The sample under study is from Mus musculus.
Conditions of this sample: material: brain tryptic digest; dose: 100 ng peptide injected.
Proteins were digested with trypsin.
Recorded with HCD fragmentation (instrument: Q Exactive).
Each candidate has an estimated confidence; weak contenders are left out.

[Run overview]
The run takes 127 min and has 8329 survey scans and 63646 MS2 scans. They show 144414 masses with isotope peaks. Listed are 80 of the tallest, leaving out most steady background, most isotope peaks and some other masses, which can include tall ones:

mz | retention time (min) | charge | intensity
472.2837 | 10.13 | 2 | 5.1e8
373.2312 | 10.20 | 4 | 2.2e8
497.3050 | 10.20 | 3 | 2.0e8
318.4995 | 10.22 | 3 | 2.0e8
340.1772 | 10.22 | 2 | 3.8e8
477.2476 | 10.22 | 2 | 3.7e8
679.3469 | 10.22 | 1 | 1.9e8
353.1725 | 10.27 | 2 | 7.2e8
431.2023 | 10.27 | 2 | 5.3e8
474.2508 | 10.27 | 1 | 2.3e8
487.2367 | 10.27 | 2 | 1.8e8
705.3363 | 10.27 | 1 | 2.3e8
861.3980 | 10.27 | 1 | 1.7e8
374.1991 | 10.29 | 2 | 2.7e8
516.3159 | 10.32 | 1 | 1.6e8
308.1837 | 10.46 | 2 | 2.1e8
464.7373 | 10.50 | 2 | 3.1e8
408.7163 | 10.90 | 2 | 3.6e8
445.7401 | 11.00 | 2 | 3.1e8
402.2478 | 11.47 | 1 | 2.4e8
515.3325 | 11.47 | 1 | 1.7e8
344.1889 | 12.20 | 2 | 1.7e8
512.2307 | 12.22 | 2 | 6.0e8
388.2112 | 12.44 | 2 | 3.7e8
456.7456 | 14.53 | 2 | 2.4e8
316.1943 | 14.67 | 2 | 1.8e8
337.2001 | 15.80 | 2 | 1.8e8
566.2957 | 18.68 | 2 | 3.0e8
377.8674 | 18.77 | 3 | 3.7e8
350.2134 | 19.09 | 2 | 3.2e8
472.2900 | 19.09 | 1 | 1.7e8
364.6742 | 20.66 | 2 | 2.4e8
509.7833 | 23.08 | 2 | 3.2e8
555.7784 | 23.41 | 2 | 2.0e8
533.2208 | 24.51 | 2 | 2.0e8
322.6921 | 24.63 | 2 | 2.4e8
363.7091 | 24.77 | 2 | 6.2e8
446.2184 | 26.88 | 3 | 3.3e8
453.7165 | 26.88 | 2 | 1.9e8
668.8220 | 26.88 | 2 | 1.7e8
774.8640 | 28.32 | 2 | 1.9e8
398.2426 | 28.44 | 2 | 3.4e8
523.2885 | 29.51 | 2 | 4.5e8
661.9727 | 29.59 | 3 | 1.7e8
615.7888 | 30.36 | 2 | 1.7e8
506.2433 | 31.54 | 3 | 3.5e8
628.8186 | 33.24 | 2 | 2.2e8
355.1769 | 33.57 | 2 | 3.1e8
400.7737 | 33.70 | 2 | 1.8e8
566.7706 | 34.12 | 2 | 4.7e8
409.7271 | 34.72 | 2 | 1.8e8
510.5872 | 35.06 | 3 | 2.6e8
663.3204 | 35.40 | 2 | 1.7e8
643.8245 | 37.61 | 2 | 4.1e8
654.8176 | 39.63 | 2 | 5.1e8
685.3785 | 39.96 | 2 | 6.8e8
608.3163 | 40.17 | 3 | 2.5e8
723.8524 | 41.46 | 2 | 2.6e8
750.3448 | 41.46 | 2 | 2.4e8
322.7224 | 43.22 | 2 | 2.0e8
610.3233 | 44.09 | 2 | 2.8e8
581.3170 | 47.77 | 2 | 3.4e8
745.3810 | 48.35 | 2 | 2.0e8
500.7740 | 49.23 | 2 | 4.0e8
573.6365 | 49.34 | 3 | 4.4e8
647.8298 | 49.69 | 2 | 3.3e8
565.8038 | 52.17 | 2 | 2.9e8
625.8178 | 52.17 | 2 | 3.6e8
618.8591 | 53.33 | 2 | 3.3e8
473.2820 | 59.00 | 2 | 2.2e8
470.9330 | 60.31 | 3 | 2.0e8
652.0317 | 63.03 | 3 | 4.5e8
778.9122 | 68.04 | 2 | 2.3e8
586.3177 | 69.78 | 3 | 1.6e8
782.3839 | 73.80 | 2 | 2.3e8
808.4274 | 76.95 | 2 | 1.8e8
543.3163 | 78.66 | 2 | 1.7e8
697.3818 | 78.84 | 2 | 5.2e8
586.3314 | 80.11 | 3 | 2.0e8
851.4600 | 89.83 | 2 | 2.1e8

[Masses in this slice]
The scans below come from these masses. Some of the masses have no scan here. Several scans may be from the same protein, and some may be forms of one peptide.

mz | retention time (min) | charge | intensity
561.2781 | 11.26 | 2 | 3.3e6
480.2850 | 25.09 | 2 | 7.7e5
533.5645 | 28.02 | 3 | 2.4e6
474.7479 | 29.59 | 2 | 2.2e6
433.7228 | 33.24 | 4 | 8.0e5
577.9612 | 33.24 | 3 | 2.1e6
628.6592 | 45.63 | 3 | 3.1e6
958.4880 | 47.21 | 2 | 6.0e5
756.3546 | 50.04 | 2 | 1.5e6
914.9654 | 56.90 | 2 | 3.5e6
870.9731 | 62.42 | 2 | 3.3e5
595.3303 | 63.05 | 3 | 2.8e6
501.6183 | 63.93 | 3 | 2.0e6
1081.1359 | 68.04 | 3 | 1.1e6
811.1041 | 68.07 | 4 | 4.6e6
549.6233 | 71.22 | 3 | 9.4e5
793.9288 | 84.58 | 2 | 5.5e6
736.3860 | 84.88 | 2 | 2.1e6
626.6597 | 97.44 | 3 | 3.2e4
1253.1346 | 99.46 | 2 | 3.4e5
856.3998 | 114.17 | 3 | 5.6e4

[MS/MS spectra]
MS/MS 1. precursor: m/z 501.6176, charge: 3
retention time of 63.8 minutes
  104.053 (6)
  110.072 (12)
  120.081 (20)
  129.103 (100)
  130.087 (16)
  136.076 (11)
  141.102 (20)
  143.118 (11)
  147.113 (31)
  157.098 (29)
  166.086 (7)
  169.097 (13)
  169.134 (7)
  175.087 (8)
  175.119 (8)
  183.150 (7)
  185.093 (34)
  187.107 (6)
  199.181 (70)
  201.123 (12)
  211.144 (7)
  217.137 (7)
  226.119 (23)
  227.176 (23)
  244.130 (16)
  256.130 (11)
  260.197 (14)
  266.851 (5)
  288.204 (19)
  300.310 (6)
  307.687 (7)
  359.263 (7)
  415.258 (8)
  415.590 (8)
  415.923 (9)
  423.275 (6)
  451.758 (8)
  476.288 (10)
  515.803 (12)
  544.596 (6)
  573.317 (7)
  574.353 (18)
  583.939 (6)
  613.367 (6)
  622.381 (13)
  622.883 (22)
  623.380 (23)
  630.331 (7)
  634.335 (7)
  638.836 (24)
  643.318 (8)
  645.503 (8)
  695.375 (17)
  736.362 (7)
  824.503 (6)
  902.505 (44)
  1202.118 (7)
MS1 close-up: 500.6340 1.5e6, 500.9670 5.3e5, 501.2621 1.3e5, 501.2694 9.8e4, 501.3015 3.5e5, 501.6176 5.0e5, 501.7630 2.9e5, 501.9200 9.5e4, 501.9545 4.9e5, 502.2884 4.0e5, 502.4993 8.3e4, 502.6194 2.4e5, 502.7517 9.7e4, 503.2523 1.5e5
Best candidate: ILMDKPEMSVVLK
Match confidence: 0.99
Explained peaks:
* 104.053 = immonium M
* 129.103 = y1-H2O
* 130.087 = y1-NH3
* 147.113 = y1
* 199.181 = a2
* 227.176 = b2
* 260.197 = y2
* 359.263 = y3
* 451.758 = y8++
* 515.803 = y9++
* 573.317 = y10++
* 638.836 = y11++
* 695.375 = y12++
* 902.505 = y8

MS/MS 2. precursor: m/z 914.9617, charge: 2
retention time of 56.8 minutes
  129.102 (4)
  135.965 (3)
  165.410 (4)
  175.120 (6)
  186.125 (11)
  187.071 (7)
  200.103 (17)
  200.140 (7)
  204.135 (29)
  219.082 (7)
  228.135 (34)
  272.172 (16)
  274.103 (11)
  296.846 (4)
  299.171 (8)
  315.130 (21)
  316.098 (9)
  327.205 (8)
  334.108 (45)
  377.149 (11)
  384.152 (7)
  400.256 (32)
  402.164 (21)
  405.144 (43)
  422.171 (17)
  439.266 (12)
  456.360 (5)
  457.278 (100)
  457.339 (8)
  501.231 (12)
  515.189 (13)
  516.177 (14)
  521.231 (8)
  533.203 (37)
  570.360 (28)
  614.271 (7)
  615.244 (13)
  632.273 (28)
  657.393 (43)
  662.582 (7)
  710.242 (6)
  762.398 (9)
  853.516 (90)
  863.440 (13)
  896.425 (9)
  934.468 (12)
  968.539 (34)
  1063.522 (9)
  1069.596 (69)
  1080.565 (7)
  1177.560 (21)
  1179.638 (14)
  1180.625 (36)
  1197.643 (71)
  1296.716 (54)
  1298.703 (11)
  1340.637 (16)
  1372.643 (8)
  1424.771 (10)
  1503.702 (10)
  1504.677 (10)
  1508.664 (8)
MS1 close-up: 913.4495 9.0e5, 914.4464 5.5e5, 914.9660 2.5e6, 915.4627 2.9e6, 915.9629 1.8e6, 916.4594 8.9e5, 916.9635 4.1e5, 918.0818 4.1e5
Best candidate: MSDAQVQTDPVSIGPVGK
Match confidence: 0.99
Explained peaks:
* 129.102 = y1-H2O
* 186.125 = y2-H2O
* 187.071 = int DA
* 200.103 = int AQ
* 204.135 = y2
* 219.082 = b2
* 274.103 = int SDA
* 299.171 = int AQV
* 315.130 = int DAQ
* 316.098 = b3-H2O
* 334.108 = b3
* 377.149 = a4
* 400.256 = y4
* 402.164 = int SDAQ
* 405.144 = b4
* 457.278 = y5
* 515.189 = b5-H2O
* 516.177 = b5-NH3
* 533.203 = b5
* 570.360 = y6
* 615.244 = b6-NH3
* 632.273 = b6
* 657.393 = y7
* 853.516 = y9
* 968.539 = y10
* 1069.596 = y11
* 1179.638 = y12-H2O
* 1180.625 = y12-NH3
* 1197.643 = y12
* 1296.716 = y13
* 1372.643 = b13
* 1424.771 = y14
Apparently also in the isolation window: INVYYNEATGGNYVPR/2 at m/z 915.45, with y1 175.120, b2 228.135, y2 272.172, b3 327.205, y8 863.440, y10 1063.522, y11 1177.560

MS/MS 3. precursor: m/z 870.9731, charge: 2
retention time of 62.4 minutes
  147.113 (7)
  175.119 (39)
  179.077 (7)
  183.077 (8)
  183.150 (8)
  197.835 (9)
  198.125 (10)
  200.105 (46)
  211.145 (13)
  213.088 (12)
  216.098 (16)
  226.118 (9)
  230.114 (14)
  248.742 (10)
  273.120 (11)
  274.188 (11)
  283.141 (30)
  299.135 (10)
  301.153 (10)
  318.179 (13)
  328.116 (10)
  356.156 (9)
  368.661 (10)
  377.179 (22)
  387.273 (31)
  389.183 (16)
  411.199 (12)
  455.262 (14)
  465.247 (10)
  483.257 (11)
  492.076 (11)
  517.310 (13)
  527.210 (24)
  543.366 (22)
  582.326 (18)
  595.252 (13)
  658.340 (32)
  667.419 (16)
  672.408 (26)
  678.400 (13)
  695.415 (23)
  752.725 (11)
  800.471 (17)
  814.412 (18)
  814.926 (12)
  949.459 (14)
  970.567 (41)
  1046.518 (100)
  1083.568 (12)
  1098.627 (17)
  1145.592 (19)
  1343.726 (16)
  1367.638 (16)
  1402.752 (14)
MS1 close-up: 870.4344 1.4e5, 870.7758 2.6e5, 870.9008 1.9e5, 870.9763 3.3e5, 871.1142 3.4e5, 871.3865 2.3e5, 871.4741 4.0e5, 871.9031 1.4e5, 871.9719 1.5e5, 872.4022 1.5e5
Best candidate: LPQGSLVPYQPDAVEK
Match confidence: 0.99
Explained peaks:
* 147.113 = y1
* 183.150 = a2
* 211.145 = b2
* 273.120 = int QGS
* 283.141 = int PQG
* 389.183 = int PYQ
* 455.262 = a5
* 465.247 = b5-H2O
* 483.257 = b5
* 582.326 = int PQGSLV
* 658.340 = y6
* 667.419 = a7
* 695.415 = b7
* 814.412 = y15++
* 949.459 = y8
* 1046.518 = y9
* 1083.568 = b10
* 1145.592 = y10

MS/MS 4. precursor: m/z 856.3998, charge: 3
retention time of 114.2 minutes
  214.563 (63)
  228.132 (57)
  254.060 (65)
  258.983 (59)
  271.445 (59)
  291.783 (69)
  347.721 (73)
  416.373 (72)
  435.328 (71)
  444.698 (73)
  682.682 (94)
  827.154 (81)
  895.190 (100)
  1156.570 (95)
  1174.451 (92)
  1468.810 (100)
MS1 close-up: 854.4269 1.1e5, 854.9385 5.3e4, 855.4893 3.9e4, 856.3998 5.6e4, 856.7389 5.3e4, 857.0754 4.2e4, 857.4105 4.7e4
Best candidate: no reliable match

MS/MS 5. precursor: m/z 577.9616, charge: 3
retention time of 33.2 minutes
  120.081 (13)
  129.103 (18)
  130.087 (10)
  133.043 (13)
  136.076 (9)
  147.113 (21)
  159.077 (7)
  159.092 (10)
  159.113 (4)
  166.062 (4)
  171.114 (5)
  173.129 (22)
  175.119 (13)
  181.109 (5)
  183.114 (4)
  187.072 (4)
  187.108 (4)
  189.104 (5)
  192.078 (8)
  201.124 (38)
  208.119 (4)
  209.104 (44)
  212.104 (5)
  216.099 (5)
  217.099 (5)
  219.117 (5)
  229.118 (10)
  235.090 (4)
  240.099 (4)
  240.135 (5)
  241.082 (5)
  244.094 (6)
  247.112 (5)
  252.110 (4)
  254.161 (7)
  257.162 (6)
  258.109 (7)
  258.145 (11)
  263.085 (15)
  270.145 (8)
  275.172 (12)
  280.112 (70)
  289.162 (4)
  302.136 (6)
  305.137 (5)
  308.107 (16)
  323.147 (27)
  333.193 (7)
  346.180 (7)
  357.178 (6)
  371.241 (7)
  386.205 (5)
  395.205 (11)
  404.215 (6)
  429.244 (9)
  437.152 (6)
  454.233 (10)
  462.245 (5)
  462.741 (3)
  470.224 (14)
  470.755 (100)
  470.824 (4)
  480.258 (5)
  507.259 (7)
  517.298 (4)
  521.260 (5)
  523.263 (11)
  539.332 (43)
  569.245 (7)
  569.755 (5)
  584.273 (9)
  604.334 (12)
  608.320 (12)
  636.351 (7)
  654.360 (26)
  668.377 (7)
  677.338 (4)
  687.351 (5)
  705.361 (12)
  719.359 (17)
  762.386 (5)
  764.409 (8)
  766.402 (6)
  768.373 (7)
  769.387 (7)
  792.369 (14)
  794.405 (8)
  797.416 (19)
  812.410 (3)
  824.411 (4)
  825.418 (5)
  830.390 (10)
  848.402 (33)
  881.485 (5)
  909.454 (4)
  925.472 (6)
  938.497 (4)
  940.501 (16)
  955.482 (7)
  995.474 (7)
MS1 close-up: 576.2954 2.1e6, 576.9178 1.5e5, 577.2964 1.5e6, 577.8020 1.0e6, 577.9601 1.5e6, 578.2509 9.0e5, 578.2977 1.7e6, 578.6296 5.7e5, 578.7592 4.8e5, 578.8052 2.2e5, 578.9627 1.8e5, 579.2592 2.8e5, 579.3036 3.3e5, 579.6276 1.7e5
Best candidate: AHNPTGVDPRPEQWK
Match confidence: 0.99
Explained peaks:
* 129.103 = y1-H2O
* 130.087 = y1-NH3
* 147.113 = y1
* 159.092 = immonium W
* 181.109 = a2
* 209.104 = b2
* 240.135 = int TGV-H2O
* 258.145 = int TGV
* 305.137 = b3-H2O
* 323.147 = b3
* 333.193 = y2
* 462.245 = y7-NH3++
* 470.224 = int PTGVD
* 470.755 = y7++
* 480.258 = int PRPE
* 523.263 = b10++
* 608.320 = int PRPEQ
* 677.338 = b7
* 687.351 = y5
* 705.361 = y12++
* 762.386 = y13++
* 792.369 = b8
* 940.501 = y7

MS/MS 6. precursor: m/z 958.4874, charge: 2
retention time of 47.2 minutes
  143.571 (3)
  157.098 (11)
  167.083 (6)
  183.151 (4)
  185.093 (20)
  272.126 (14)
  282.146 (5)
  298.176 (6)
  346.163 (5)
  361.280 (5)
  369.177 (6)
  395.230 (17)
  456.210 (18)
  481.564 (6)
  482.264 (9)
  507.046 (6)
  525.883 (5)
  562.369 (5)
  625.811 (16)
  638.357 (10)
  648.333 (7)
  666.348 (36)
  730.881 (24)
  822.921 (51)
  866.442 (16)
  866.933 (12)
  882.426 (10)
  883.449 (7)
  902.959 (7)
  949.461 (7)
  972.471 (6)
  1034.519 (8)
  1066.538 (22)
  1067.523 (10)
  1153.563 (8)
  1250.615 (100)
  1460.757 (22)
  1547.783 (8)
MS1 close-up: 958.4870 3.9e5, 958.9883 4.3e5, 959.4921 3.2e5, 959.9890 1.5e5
Best candidate: SPSPSPLPSPSPGSGPSAGPR
Match confidence: 0.90
Explained peaks:
* 157.098 = a2
* 167.083 = b2-H2O
* 185.093 = b2
* 272.126 = b3
* 282.146 = int PSP
* 298.176 = int SPL
* 369.177 = b4
* 395.230 = int PSPL
* 456.210 = b5
* 625.811 = y14++
* 638.357 = a7
* 648.333 = b7-H2O
* 666.348 = b7
* 730.881 = y16++
* 822.921 = y18++
* 866.442 = y19++
* 1034.519 = b11
* 1066.538 = y12
* 1153.563 = y13
* 1250.615 = y14
* 1460.757 = y16
* 1547.783 = y17

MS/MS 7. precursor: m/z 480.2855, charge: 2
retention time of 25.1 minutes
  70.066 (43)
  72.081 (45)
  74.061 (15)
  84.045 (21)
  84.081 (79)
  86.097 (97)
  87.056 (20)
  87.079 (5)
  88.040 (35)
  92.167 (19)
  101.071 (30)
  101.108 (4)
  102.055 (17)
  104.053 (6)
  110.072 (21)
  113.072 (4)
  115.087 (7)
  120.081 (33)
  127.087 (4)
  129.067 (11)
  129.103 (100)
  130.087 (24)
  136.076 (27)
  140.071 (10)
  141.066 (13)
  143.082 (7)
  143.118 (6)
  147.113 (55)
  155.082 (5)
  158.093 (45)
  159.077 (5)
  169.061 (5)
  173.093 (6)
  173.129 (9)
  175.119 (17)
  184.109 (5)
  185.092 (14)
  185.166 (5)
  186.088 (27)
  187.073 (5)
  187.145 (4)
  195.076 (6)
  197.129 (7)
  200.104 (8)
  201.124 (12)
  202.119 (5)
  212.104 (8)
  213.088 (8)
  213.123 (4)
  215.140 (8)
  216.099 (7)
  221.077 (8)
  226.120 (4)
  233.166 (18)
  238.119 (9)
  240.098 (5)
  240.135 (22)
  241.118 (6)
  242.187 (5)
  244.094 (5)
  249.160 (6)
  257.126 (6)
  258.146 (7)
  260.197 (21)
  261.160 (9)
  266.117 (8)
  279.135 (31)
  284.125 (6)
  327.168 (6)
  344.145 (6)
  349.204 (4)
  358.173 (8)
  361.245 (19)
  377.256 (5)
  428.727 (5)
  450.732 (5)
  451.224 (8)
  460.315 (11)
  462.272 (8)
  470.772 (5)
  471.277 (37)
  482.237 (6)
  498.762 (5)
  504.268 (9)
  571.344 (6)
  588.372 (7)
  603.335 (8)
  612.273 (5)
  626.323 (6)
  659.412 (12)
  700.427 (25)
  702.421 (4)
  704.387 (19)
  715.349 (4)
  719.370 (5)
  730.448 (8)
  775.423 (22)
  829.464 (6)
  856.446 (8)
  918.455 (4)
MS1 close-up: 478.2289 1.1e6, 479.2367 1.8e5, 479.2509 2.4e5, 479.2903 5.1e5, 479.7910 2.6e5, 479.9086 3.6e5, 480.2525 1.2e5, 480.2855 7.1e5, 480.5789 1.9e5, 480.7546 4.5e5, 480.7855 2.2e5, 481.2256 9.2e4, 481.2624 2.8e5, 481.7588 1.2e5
Best candidate: QTAAQVTLK
Match confidence: 0.99
Explained peaks:
* 72.081 = immonium V
* 74.061 = immonium T
* 84.045 = immonium Q-NH3
* 84.081 = immonium K-NH3
* 86.097 = immonium L/I
* 101.071 = a1
* 101.108 = immonium K
* 129.103 = y1-H2O
* 130.087 = y1-NH3
* 147.113 = y1
* 202.119 = a2
* 212.104 = b2-H2O
* 213.088 = b2-NH3
* 242.187 = y2-H2O
* 260.197 = y2
* 284.125 = b3-NH3
* 361.245 = y3
* 460.315 = y4
* 471.277 = precursor-H2O++
* 482.237 = b5-H2O
* 571.344 = y5-NH3
* 588.372 = y5
* 659.412 = y6
* 730.448 = y7

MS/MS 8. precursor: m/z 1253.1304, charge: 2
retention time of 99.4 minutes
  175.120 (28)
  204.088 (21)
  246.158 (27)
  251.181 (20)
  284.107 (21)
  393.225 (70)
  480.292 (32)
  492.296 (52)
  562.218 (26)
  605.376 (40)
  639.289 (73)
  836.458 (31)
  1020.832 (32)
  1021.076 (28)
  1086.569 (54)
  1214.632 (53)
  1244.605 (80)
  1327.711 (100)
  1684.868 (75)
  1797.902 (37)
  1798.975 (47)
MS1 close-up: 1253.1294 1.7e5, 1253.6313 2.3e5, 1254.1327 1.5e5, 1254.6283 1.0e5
Best candidate: DFTSEQIDEILQNHTEIVFAR
Match confidence: 0.90
Explained peaks:
* 175.120 = y1
* 246.158 = y2
* 393.225 = y3
* 492.296 = y4
* 562.218 = b5-H2O
* 605.376 = y5
* 1086.569 = y9
* 1214.632 = y10
* 1244.605 = precursor-NH3++
* 1327.711 = y11
* 1684.868 = y14

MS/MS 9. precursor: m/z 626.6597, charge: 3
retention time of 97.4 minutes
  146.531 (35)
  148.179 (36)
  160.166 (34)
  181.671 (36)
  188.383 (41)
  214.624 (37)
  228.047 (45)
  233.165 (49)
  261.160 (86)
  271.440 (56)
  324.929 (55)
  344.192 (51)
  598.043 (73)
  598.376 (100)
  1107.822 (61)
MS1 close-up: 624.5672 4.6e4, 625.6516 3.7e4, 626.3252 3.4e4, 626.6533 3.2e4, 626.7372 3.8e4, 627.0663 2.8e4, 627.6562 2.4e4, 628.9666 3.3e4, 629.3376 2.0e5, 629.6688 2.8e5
Best candidate: none found

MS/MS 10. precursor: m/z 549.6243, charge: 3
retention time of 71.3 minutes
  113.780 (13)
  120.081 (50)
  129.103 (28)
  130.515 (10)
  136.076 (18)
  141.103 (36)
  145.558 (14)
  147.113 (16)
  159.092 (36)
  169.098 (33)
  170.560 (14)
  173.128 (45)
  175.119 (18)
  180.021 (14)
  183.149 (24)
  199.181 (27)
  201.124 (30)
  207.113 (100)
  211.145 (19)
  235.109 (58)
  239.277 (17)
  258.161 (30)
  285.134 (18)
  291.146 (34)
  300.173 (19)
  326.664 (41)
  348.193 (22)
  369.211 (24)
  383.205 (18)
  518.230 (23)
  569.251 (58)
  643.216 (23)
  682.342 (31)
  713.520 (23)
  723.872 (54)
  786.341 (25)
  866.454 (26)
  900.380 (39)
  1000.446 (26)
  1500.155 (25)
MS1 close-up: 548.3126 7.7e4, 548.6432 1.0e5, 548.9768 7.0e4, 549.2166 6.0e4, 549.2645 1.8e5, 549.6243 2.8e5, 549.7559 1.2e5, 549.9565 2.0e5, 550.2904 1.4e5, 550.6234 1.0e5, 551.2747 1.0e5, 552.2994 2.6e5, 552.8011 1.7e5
Best candidate: LSPAFHQALLSFC(+57.02)R
Match confidence: 0.90
Explained peaks:
* 120.081 = immonium F
* 173.128 = a2
* 175.119 = y1
* 201.124 = b2
* 285.134 = y4++
* 348.193 = int LSF
* 369.211 = b4
* 569.251 = y4
* 682.342 = y5
* 723.872 = y12++
* 866.454 = y7

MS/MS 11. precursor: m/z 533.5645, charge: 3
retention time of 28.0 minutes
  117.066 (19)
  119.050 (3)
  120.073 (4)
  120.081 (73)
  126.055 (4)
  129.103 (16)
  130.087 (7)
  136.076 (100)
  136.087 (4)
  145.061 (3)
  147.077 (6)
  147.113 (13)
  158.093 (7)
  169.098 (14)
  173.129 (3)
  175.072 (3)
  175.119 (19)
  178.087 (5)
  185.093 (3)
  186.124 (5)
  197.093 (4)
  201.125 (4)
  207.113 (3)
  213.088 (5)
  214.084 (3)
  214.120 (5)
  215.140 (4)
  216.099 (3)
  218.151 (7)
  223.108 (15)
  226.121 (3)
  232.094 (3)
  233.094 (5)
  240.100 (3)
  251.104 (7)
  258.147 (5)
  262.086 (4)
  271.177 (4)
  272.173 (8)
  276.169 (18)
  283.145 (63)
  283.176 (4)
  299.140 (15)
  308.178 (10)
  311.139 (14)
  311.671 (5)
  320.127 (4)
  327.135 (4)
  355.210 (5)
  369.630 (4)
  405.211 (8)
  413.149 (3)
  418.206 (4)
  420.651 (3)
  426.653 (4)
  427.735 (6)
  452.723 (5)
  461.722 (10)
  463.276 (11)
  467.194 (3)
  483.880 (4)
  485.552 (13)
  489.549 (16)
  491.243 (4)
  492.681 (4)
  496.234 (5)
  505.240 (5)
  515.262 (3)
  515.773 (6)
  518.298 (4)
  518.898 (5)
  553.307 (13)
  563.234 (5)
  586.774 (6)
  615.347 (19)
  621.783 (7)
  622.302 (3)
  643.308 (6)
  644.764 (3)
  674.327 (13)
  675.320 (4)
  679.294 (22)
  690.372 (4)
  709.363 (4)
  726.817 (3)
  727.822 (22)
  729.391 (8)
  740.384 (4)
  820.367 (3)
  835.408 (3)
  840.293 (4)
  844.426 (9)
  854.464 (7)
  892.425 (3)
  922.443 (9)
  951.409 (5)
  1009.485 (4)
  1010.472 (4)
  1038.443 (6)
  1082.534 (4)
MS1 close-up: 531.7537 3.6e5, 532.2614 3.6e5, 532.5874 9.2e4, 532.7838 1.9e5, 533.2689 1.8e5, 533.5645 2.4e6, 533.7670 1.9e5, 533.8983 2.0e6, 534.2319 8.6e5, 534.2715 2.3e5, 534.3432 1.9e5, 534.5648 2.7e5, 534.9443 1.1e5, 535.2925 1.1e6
Best candidate: (+57.02)-SPDC(+57.02)THDNPLETR
Match confidence: 0.85
Explained peaks:
* 117.066 = a1
* 145.061 = b1
* 158.093 = y1-NH3
* 175.119 = y1
* 214.120 = a2
* 276.169 = y2
* 308.178 = y5++
* 405.211 = y3
* 426.653 = b7-H2O++
* 485.552 = y12+++
* 491.243 = y8++
* 492.681 = b8++
* 518.298 = y4
* 615.347 = y5
* 621.783 = y10++
* 679.294 = y11++
* 727.822 = y12++
* 729.391 = y6
* 844.426 = y7
* 1082.534 = y9

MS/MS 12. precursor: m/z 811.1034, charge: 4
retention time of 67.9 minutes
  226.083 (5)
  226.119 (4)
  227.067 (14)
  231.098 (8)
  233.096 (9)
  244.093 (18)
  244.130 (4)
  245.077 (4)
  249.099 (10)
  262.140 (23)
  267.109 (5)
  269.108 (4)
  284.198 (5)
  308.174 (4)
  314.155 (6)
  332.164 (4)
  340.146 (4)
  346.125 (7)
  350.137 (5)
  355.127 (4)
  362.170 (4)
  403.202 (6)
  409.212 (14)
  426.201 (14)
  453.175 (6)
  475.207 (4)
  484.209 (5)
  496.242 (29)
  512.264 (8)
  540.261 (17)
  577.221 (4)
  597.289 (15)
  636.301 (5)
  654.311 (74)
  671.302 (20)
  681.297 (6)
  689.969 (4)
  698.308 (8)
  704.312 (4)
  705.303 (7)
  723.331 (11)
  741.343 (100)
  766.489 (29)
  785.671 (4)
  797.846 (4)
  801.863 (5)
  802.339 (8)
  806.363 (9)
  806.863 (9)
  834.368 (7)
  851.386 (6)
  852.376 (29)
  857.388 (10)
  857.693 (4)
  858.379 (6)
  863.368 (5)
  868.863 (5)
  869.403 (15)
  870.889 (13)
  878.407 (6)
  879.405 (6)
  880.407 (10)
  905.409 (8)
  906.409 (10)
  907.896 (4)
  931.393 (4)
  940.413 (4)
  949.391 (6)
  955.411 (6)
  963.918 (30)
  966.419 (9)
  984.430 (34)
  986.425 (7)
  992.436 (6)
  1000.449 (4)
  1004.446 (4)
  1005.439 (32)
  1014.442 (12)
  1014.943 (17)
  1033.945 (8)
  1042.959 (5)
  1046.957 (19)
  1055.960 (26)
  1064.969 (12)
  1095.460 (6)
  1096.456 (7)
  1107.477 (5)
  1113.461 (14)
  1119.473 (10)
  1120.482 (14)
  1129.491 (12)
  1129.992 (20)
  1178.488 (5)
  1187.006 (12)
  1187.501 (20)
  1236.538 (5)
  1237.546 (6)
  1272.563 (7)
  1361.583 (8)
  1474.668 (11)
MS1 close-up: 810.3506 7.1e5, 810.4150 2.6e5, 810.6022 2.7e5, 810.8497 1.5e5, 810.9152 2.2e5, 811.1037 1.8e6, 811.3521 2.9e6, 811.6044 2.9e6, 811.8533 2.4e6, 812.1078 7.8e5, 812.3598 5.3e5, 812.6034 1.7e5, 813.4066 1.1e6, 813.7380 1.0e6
Best candidate: MTVAHMWFDNQIHEADTTEDQSGTSFDK
Match confidence: 0.99
Explained peaks:
* 227.067 = int ED-H2O
* 231.098 = int TE
* 233.096 = b2
* 244.093 = int DQ
* 244.130 = y2-H2O
* 245.077 = int ED
* 249.099 = int HE-H2O
* 262.140 = y2
* 267.109 = int HE
* 269.108 = int HM
* 308.174 = int VAH
* 314.155 = b3-H2O
* 332.164 = b3
* 340.146 = int AHM
* 346.125 = int TED
* 350.137 = int SFD
* 362.170 = y7-H2O++
* 403.202 = b4
* 409.212 = y3
* 426.201 = y8-H2O++
* 453.175 = int HEAD
* 484.209 = y9-NH3++
* 496.242 = y4
* 512.264 = a5
* 540.261 = b5
* 597.289 = y5
* 636.301 = y6-H2O
* 654.311 = y6
* 671.302 = b6
* 681.297 = b11++
* 723.331 = y7-H2O
* 741.343 = y7
* 797.846 = b13-NH3++
* 806.363 = b13++
* 806.863 = b13++ 13C
* 851.386 = y8-H2O
* 852.376 = y8-NH3
* 857.388 = b7
* 863.368 = b22+++
* 869.403 = y8
* 870.889 = b14++
* 906.409 = b15++
* 955.411 = b16-NH3++
* 963.918 = b16++
* 966.419 = y9-H2O
* 984.430 = y9
* 1004.446 = b8
* 1005.439 = b17-H2O++
* 1014.442 = b17++
* 1014.943 = b17++ 13C
* 1055.960 = b18-H2O++
* 1064.969 = b18++
* 1095.460 = y10-H2O
* 1096.456 = y10-NH3
* 1113.461 = y10
* 1119.473 = b9
* 1120.482 = b19-H2O++
* 1129.491 = b19++
* 1129.992 = b19++ 13C
* 1178.488 = b20-NH3++
* 1187.006 = b20++
* 1187.501 = b20++ 13C
* 1361.583 = b11
* 1474.668 = b12

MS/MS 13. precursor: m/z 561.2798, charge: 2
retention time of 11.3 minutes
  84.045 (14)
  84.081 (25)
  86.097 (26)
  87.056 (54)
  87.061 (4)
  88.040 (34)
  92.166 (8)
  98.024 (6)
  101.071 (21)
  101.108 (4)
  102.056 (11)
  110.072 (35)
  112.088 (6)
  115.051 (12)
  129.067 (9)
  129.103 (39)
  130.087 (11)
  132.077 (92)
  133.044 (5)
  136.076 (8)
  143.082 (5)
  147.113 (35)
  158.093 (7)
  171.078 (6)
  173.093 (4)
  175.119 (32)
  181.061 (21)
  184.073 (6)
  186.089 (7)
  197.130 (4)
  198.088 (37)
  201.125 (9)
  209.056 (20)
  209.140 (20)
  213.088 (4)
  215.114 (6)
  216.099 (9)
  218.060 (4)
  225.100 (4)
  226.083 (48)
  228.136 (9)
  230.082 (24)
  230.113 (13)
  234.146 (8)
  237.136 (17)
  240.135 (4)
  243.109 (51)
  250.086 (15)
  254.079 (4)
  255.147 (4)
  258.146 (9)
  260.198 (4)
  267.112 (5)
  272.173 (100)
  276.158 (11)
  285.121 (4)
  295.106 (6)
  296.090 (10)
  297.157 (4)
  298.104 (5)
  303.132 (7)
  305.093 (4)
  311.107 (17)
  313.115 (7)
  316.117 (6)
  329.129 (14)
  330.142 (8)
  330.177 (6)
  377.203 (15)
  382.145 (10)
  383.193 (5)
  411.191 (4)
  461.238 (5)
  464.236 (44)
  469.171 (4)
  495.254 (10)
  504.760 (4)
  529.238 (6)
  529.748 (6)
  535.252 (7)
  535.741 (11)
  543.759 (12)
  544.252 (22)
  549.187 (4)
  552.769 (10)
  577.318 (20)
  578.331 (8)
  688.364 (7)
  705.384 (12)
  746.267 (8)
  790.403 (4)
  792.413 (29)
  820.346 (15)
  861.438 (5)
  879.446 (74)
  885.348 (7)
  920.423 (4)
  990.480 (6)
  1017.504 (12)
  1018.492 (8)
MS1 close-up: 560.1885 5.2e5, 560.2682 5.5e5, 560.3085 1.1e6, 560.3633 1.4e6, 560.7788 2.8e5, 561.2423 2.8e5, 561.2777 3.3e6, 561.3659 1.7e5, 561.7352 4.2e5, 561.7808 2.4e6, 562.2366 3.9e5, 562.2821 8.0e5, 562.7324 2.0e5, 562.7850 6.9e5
Best candidate: NQSSQISTEK
Match confidence: 0.99
Explained peaks:
* 84.045 = immonium E-H2O
* 84.081 = immonium K-NH3
* 86.097 = immonium L/I
* 87.056 = a1
* 101.071 = immonium Q
* 101.108 = immonium K
* 102.056 = immonium E
* 129.103 = y1-H2O
* 130.087 = y1-NH3
* 147.113 = y1
* 215.114 = a2
* 225.100 = b2-H2O
* 226.083 = b2-NH3
* 243.109 = b2
* 258.146 = y2-H2O
* 276.158 = y2
* 285.121 = int QSS-H2O
* 303.132 = int QSS
* 313.115 = b3-NH3
* 330.142 = b3
* 377.203 = y3
* 464.236 = y4
* 495.254 = y9-H2O++
* 552.769 = precursor-NH3++
* 577.318 = y5
* 705.384 = y6
* 792.413 = y7
* 861.438 = y8-H2O
* 879.446 = y8
* 990.480 = y9-NH3

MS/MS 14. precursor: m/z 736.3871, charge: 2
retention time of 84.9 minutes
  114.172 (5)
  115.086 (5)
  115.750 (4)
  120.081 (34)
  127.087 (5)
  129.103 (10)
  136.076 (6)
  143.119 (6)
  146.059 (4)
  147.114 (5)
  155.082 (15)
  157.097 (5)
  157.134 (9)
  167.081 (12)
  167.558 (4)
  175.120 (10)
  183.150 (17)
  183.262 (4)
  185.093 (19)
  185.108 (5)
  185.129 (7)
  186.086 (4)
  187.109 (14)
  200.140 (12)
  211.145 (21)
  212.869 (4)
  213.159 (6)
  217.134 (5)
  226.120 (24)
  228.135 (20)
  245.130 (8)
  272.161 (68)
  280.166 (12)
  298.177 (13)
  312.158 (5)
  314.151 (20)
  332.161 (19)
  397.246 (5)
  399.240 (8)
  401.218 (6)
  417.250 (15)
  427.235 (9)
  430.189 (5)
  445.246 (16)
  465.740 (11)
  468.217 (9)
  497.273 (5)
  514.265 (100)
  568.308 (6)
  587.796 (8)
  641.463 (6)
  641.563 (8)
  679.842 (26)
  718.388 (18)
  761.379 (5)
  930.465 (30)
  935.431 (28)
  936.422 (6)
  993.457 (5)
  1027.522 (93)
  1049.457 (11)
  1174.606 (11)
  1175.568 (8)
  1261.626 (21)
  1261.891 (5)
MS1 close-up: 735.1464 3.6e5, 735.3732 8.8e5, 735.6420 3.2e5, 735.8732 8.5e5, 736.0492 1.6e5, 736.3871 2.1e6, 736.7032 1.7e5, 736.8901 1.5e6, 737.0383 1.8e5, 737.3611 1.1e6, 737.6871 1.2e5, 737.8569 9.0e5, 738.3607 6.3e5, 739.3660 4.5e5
Best candidate: IPSFPPDLGFPER
Match confidence: 0.99
Explained peaks:
* 120.081 = immonium F
* 157.097 = int PS-CO
* 167.081 = int PS-H2O
* 175.120 = y1
* 183.150 = a2
* 185.093 = int PS
* 211.145 = b2
* 217.134 = int FP-CO
* 245.130 = int FP
* 280.166 = b3-H2O
* 298.177 = b3
* 314.151 = int PSF-H2O
* 332.161 = int PSF
* 401.218 = y3
* 417.250 = a4
* 427.235 = b4-H2O
* 445.246 = b4
* 465.740 = y8++
* 514.265 = y9++
* 587.796 = y10++
* 679.842 = y12++
* 718.388 = y6
* 930.465 = y8
* 1027.522 = y9
* 1174.606 = y10
* 1261.626 = y11

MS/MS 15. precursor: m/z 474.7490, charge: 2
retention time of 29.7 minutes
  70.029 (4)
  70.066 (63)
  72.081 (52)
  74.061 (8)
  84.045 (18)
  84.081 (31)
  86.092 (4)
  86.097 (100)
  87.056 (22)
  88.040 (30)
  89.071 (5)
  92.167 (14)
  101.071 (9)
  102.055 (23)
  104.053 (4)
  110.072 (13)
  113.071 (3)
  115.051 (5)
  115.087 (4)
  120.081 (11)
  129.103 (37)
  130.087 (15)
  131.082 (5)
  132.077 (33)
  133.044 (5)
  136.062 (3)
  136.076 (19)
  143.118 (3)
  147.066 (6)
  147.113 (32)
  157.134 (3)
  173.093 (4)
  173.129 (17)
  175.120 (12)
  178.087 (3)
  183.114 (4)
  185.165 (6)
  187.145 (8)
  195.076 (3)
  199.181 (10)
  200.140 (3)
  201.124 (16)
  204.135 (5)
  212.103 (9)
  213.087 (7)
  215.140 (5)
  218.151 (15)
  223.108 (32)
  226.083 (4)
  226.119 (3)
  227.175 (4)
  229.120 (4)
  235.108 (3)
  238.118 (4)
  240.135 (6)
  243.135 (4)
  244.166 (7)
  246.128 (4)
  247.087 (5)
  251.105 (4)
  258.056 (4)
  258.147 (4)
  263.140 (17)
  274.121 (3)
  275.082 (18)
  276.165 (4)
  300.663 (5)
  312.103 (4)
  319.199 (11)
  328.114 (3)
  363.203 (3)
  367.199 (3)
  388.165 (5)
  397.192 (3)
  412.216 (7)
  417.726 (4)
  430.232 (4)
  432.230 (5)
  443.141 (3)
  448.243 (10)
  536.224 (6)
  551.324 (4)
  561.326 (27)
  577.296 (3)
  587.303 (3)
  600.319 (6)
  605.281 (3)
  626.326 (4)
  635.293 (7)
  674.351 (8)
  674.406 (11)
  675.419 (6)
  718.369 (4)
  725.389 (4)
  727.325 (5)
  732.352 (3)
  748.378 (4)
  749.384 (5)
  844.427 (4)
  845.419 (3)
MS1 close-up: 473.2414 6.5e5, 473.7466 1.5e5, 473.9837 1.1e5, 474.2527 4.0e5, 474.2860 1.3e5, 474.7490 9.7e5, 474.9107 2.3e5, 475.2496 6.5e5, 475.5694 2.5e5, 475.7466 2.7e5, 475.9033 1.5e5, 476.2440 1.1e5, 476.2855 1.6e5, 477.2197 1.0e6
Best candidate: NC(+57.02)LLETAK
Match confidence: 0.99
Explained peaks:
* 74.061 = immonium T
* 84.045 = immonium E-H2O
* 84.081 = immonium K-NH3
* 86.097 = immonium L/I
* 87.056 = a1
* 102.055 = immonium E
* 129.103 = y1-H2O
* 130.087 = y1-NH3
* 133.044 = immonium C(cam)
* 147.113 = y1
* 200.140 = y2-H2O
* 201.124 = y2-NH3
* 218.151 = y2
* 247.087 = a2
* 258.056 = b2-NH3
* 275.082 = b2
* 319.199 = y3
* 388.165 = b3
* 417.726 = y7++
* 430.232 = y4-H2O
* 448.243 = y4
* 561.326 = y5
* 674.406 = y6

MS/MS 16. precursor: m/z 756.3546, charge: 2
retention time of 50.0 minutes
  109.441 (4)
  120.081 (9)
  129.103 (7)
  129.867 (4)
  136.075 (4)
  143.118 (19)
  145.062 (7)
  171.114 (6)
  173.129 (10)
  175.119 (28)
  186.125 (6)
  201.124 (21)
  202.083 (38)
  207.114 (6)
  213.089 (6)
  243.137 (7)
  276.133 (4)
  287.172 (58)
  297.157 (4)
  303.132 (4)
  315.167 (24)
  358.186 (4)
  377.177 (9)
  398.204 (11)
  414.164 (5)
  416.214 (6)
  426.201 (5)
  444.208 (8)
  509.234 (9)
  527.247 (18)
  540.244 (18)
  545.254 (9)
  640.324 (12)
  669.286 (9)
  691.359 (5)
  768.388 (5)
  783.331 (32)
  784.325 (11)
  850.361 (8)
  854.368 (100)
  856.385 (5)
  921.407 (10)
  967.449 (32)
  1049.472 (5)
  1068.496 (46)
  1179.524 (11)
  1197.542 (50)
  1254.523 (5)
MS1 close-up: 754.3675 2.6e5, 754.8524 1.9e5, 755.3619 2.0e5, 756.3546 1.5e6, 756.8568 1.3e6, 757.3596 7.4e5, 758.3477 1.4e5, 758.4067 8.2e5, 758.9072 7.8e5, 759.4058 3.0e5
Best candidate: SGGIETIANEYSDR
Match confidence: 0.99
Explained peaks:
* 136.075 = immonium Y
* 143.118 = int GI-CO
* 145.062 = b2
* 171.114 = int GI
* 175.119 = y1
* 202.083 = b3
* 243.137 = int IE
* 287.172 = a4
* 297.157 = b4-H2O
* 315.167 = b4
* 377.177 = y3
* 416.214 = a5
* 426.201 = b5-H2O
* 444.208 = b5
* 527.247 = b6-H2O
* 540.244 = y4
* 545.254 = b6
* 640.324 = b7-H2O
* 669.286 = y5
* 783.331 = y6
* 854.368 = y7
* 967.449 = y8
* 1068.496 = y9
* 1179.524 = y10-H2O
* 1197.542 = y10

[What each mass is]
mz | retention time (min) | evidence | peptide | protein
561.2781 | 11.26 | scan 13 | NQSSQISTEK | Rock2
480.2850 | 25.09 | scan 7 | QTAAQVTLK | Macroh2a2
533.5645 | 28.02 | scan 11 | (+57.02)-SPDC(+57.02)THDNPLETR | Atp1a3
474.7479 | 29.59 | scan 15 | NC(+57.02)LLETAK | Rock2
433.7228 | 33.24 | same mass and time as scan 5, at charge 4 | AHNPTGVDPRPEQWK | Got2
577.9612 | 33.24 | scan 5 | AHNPTGVDPRPEQWK | Got2
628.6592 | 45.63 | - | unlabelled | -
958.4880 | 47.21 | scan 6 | SPSPSPLPSPSPGSGPSAGPR | Shank3
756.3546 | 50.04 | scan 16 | SGGIETIANEYSDR | Hspa4l
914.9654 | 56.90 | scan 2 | MSDAQVQTDPVSIGPVGK | Bcas1
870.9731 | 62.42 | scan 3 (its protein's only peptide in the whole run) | LPQGSLVPYQPDAVEK | Flad1 (rests on one peptide)
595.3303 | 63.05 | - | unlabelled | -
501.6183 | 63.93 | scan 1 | ILMDKPEMSVVLK | Npepps
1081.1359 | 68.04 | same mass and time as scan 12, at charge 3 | MTVAHMWFDNQIHEADTTEDQSGTSFDK | Atp1a3
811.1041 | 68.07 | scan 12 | MTVAHMWFDNQIHEADTTEDQSGTSFDK | Atp1a3
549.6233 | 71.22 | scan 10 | LSPAFHQALLSFC(+57.02)R | Relch
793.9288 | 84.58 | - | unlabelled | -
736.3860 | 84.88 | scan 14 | IPSFPPDLGFPER | Ndufb7
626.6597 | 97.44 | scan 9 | unlabelled | -
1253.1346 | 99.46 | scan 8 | DFTSEQIDEILQNHTEIVFAR | Atp1a3
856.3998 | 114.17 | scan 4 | unlabelled | -

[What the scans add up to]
- Scans 8, 11 and 12: 3 peptides of Sodium/potassium-transporting ATPase subunit alpha-3 (Atp1a3, Q6PIC6). These scans cover residues 218-230, 376-403 and 662-682 of its 1013 residues.
- Scans 13 and 15: 2 peptides of Rho-associated protein kinase 2 (Rock2, P70336). These scans cover residues 547-556 and 606-613 of its 1388 residues.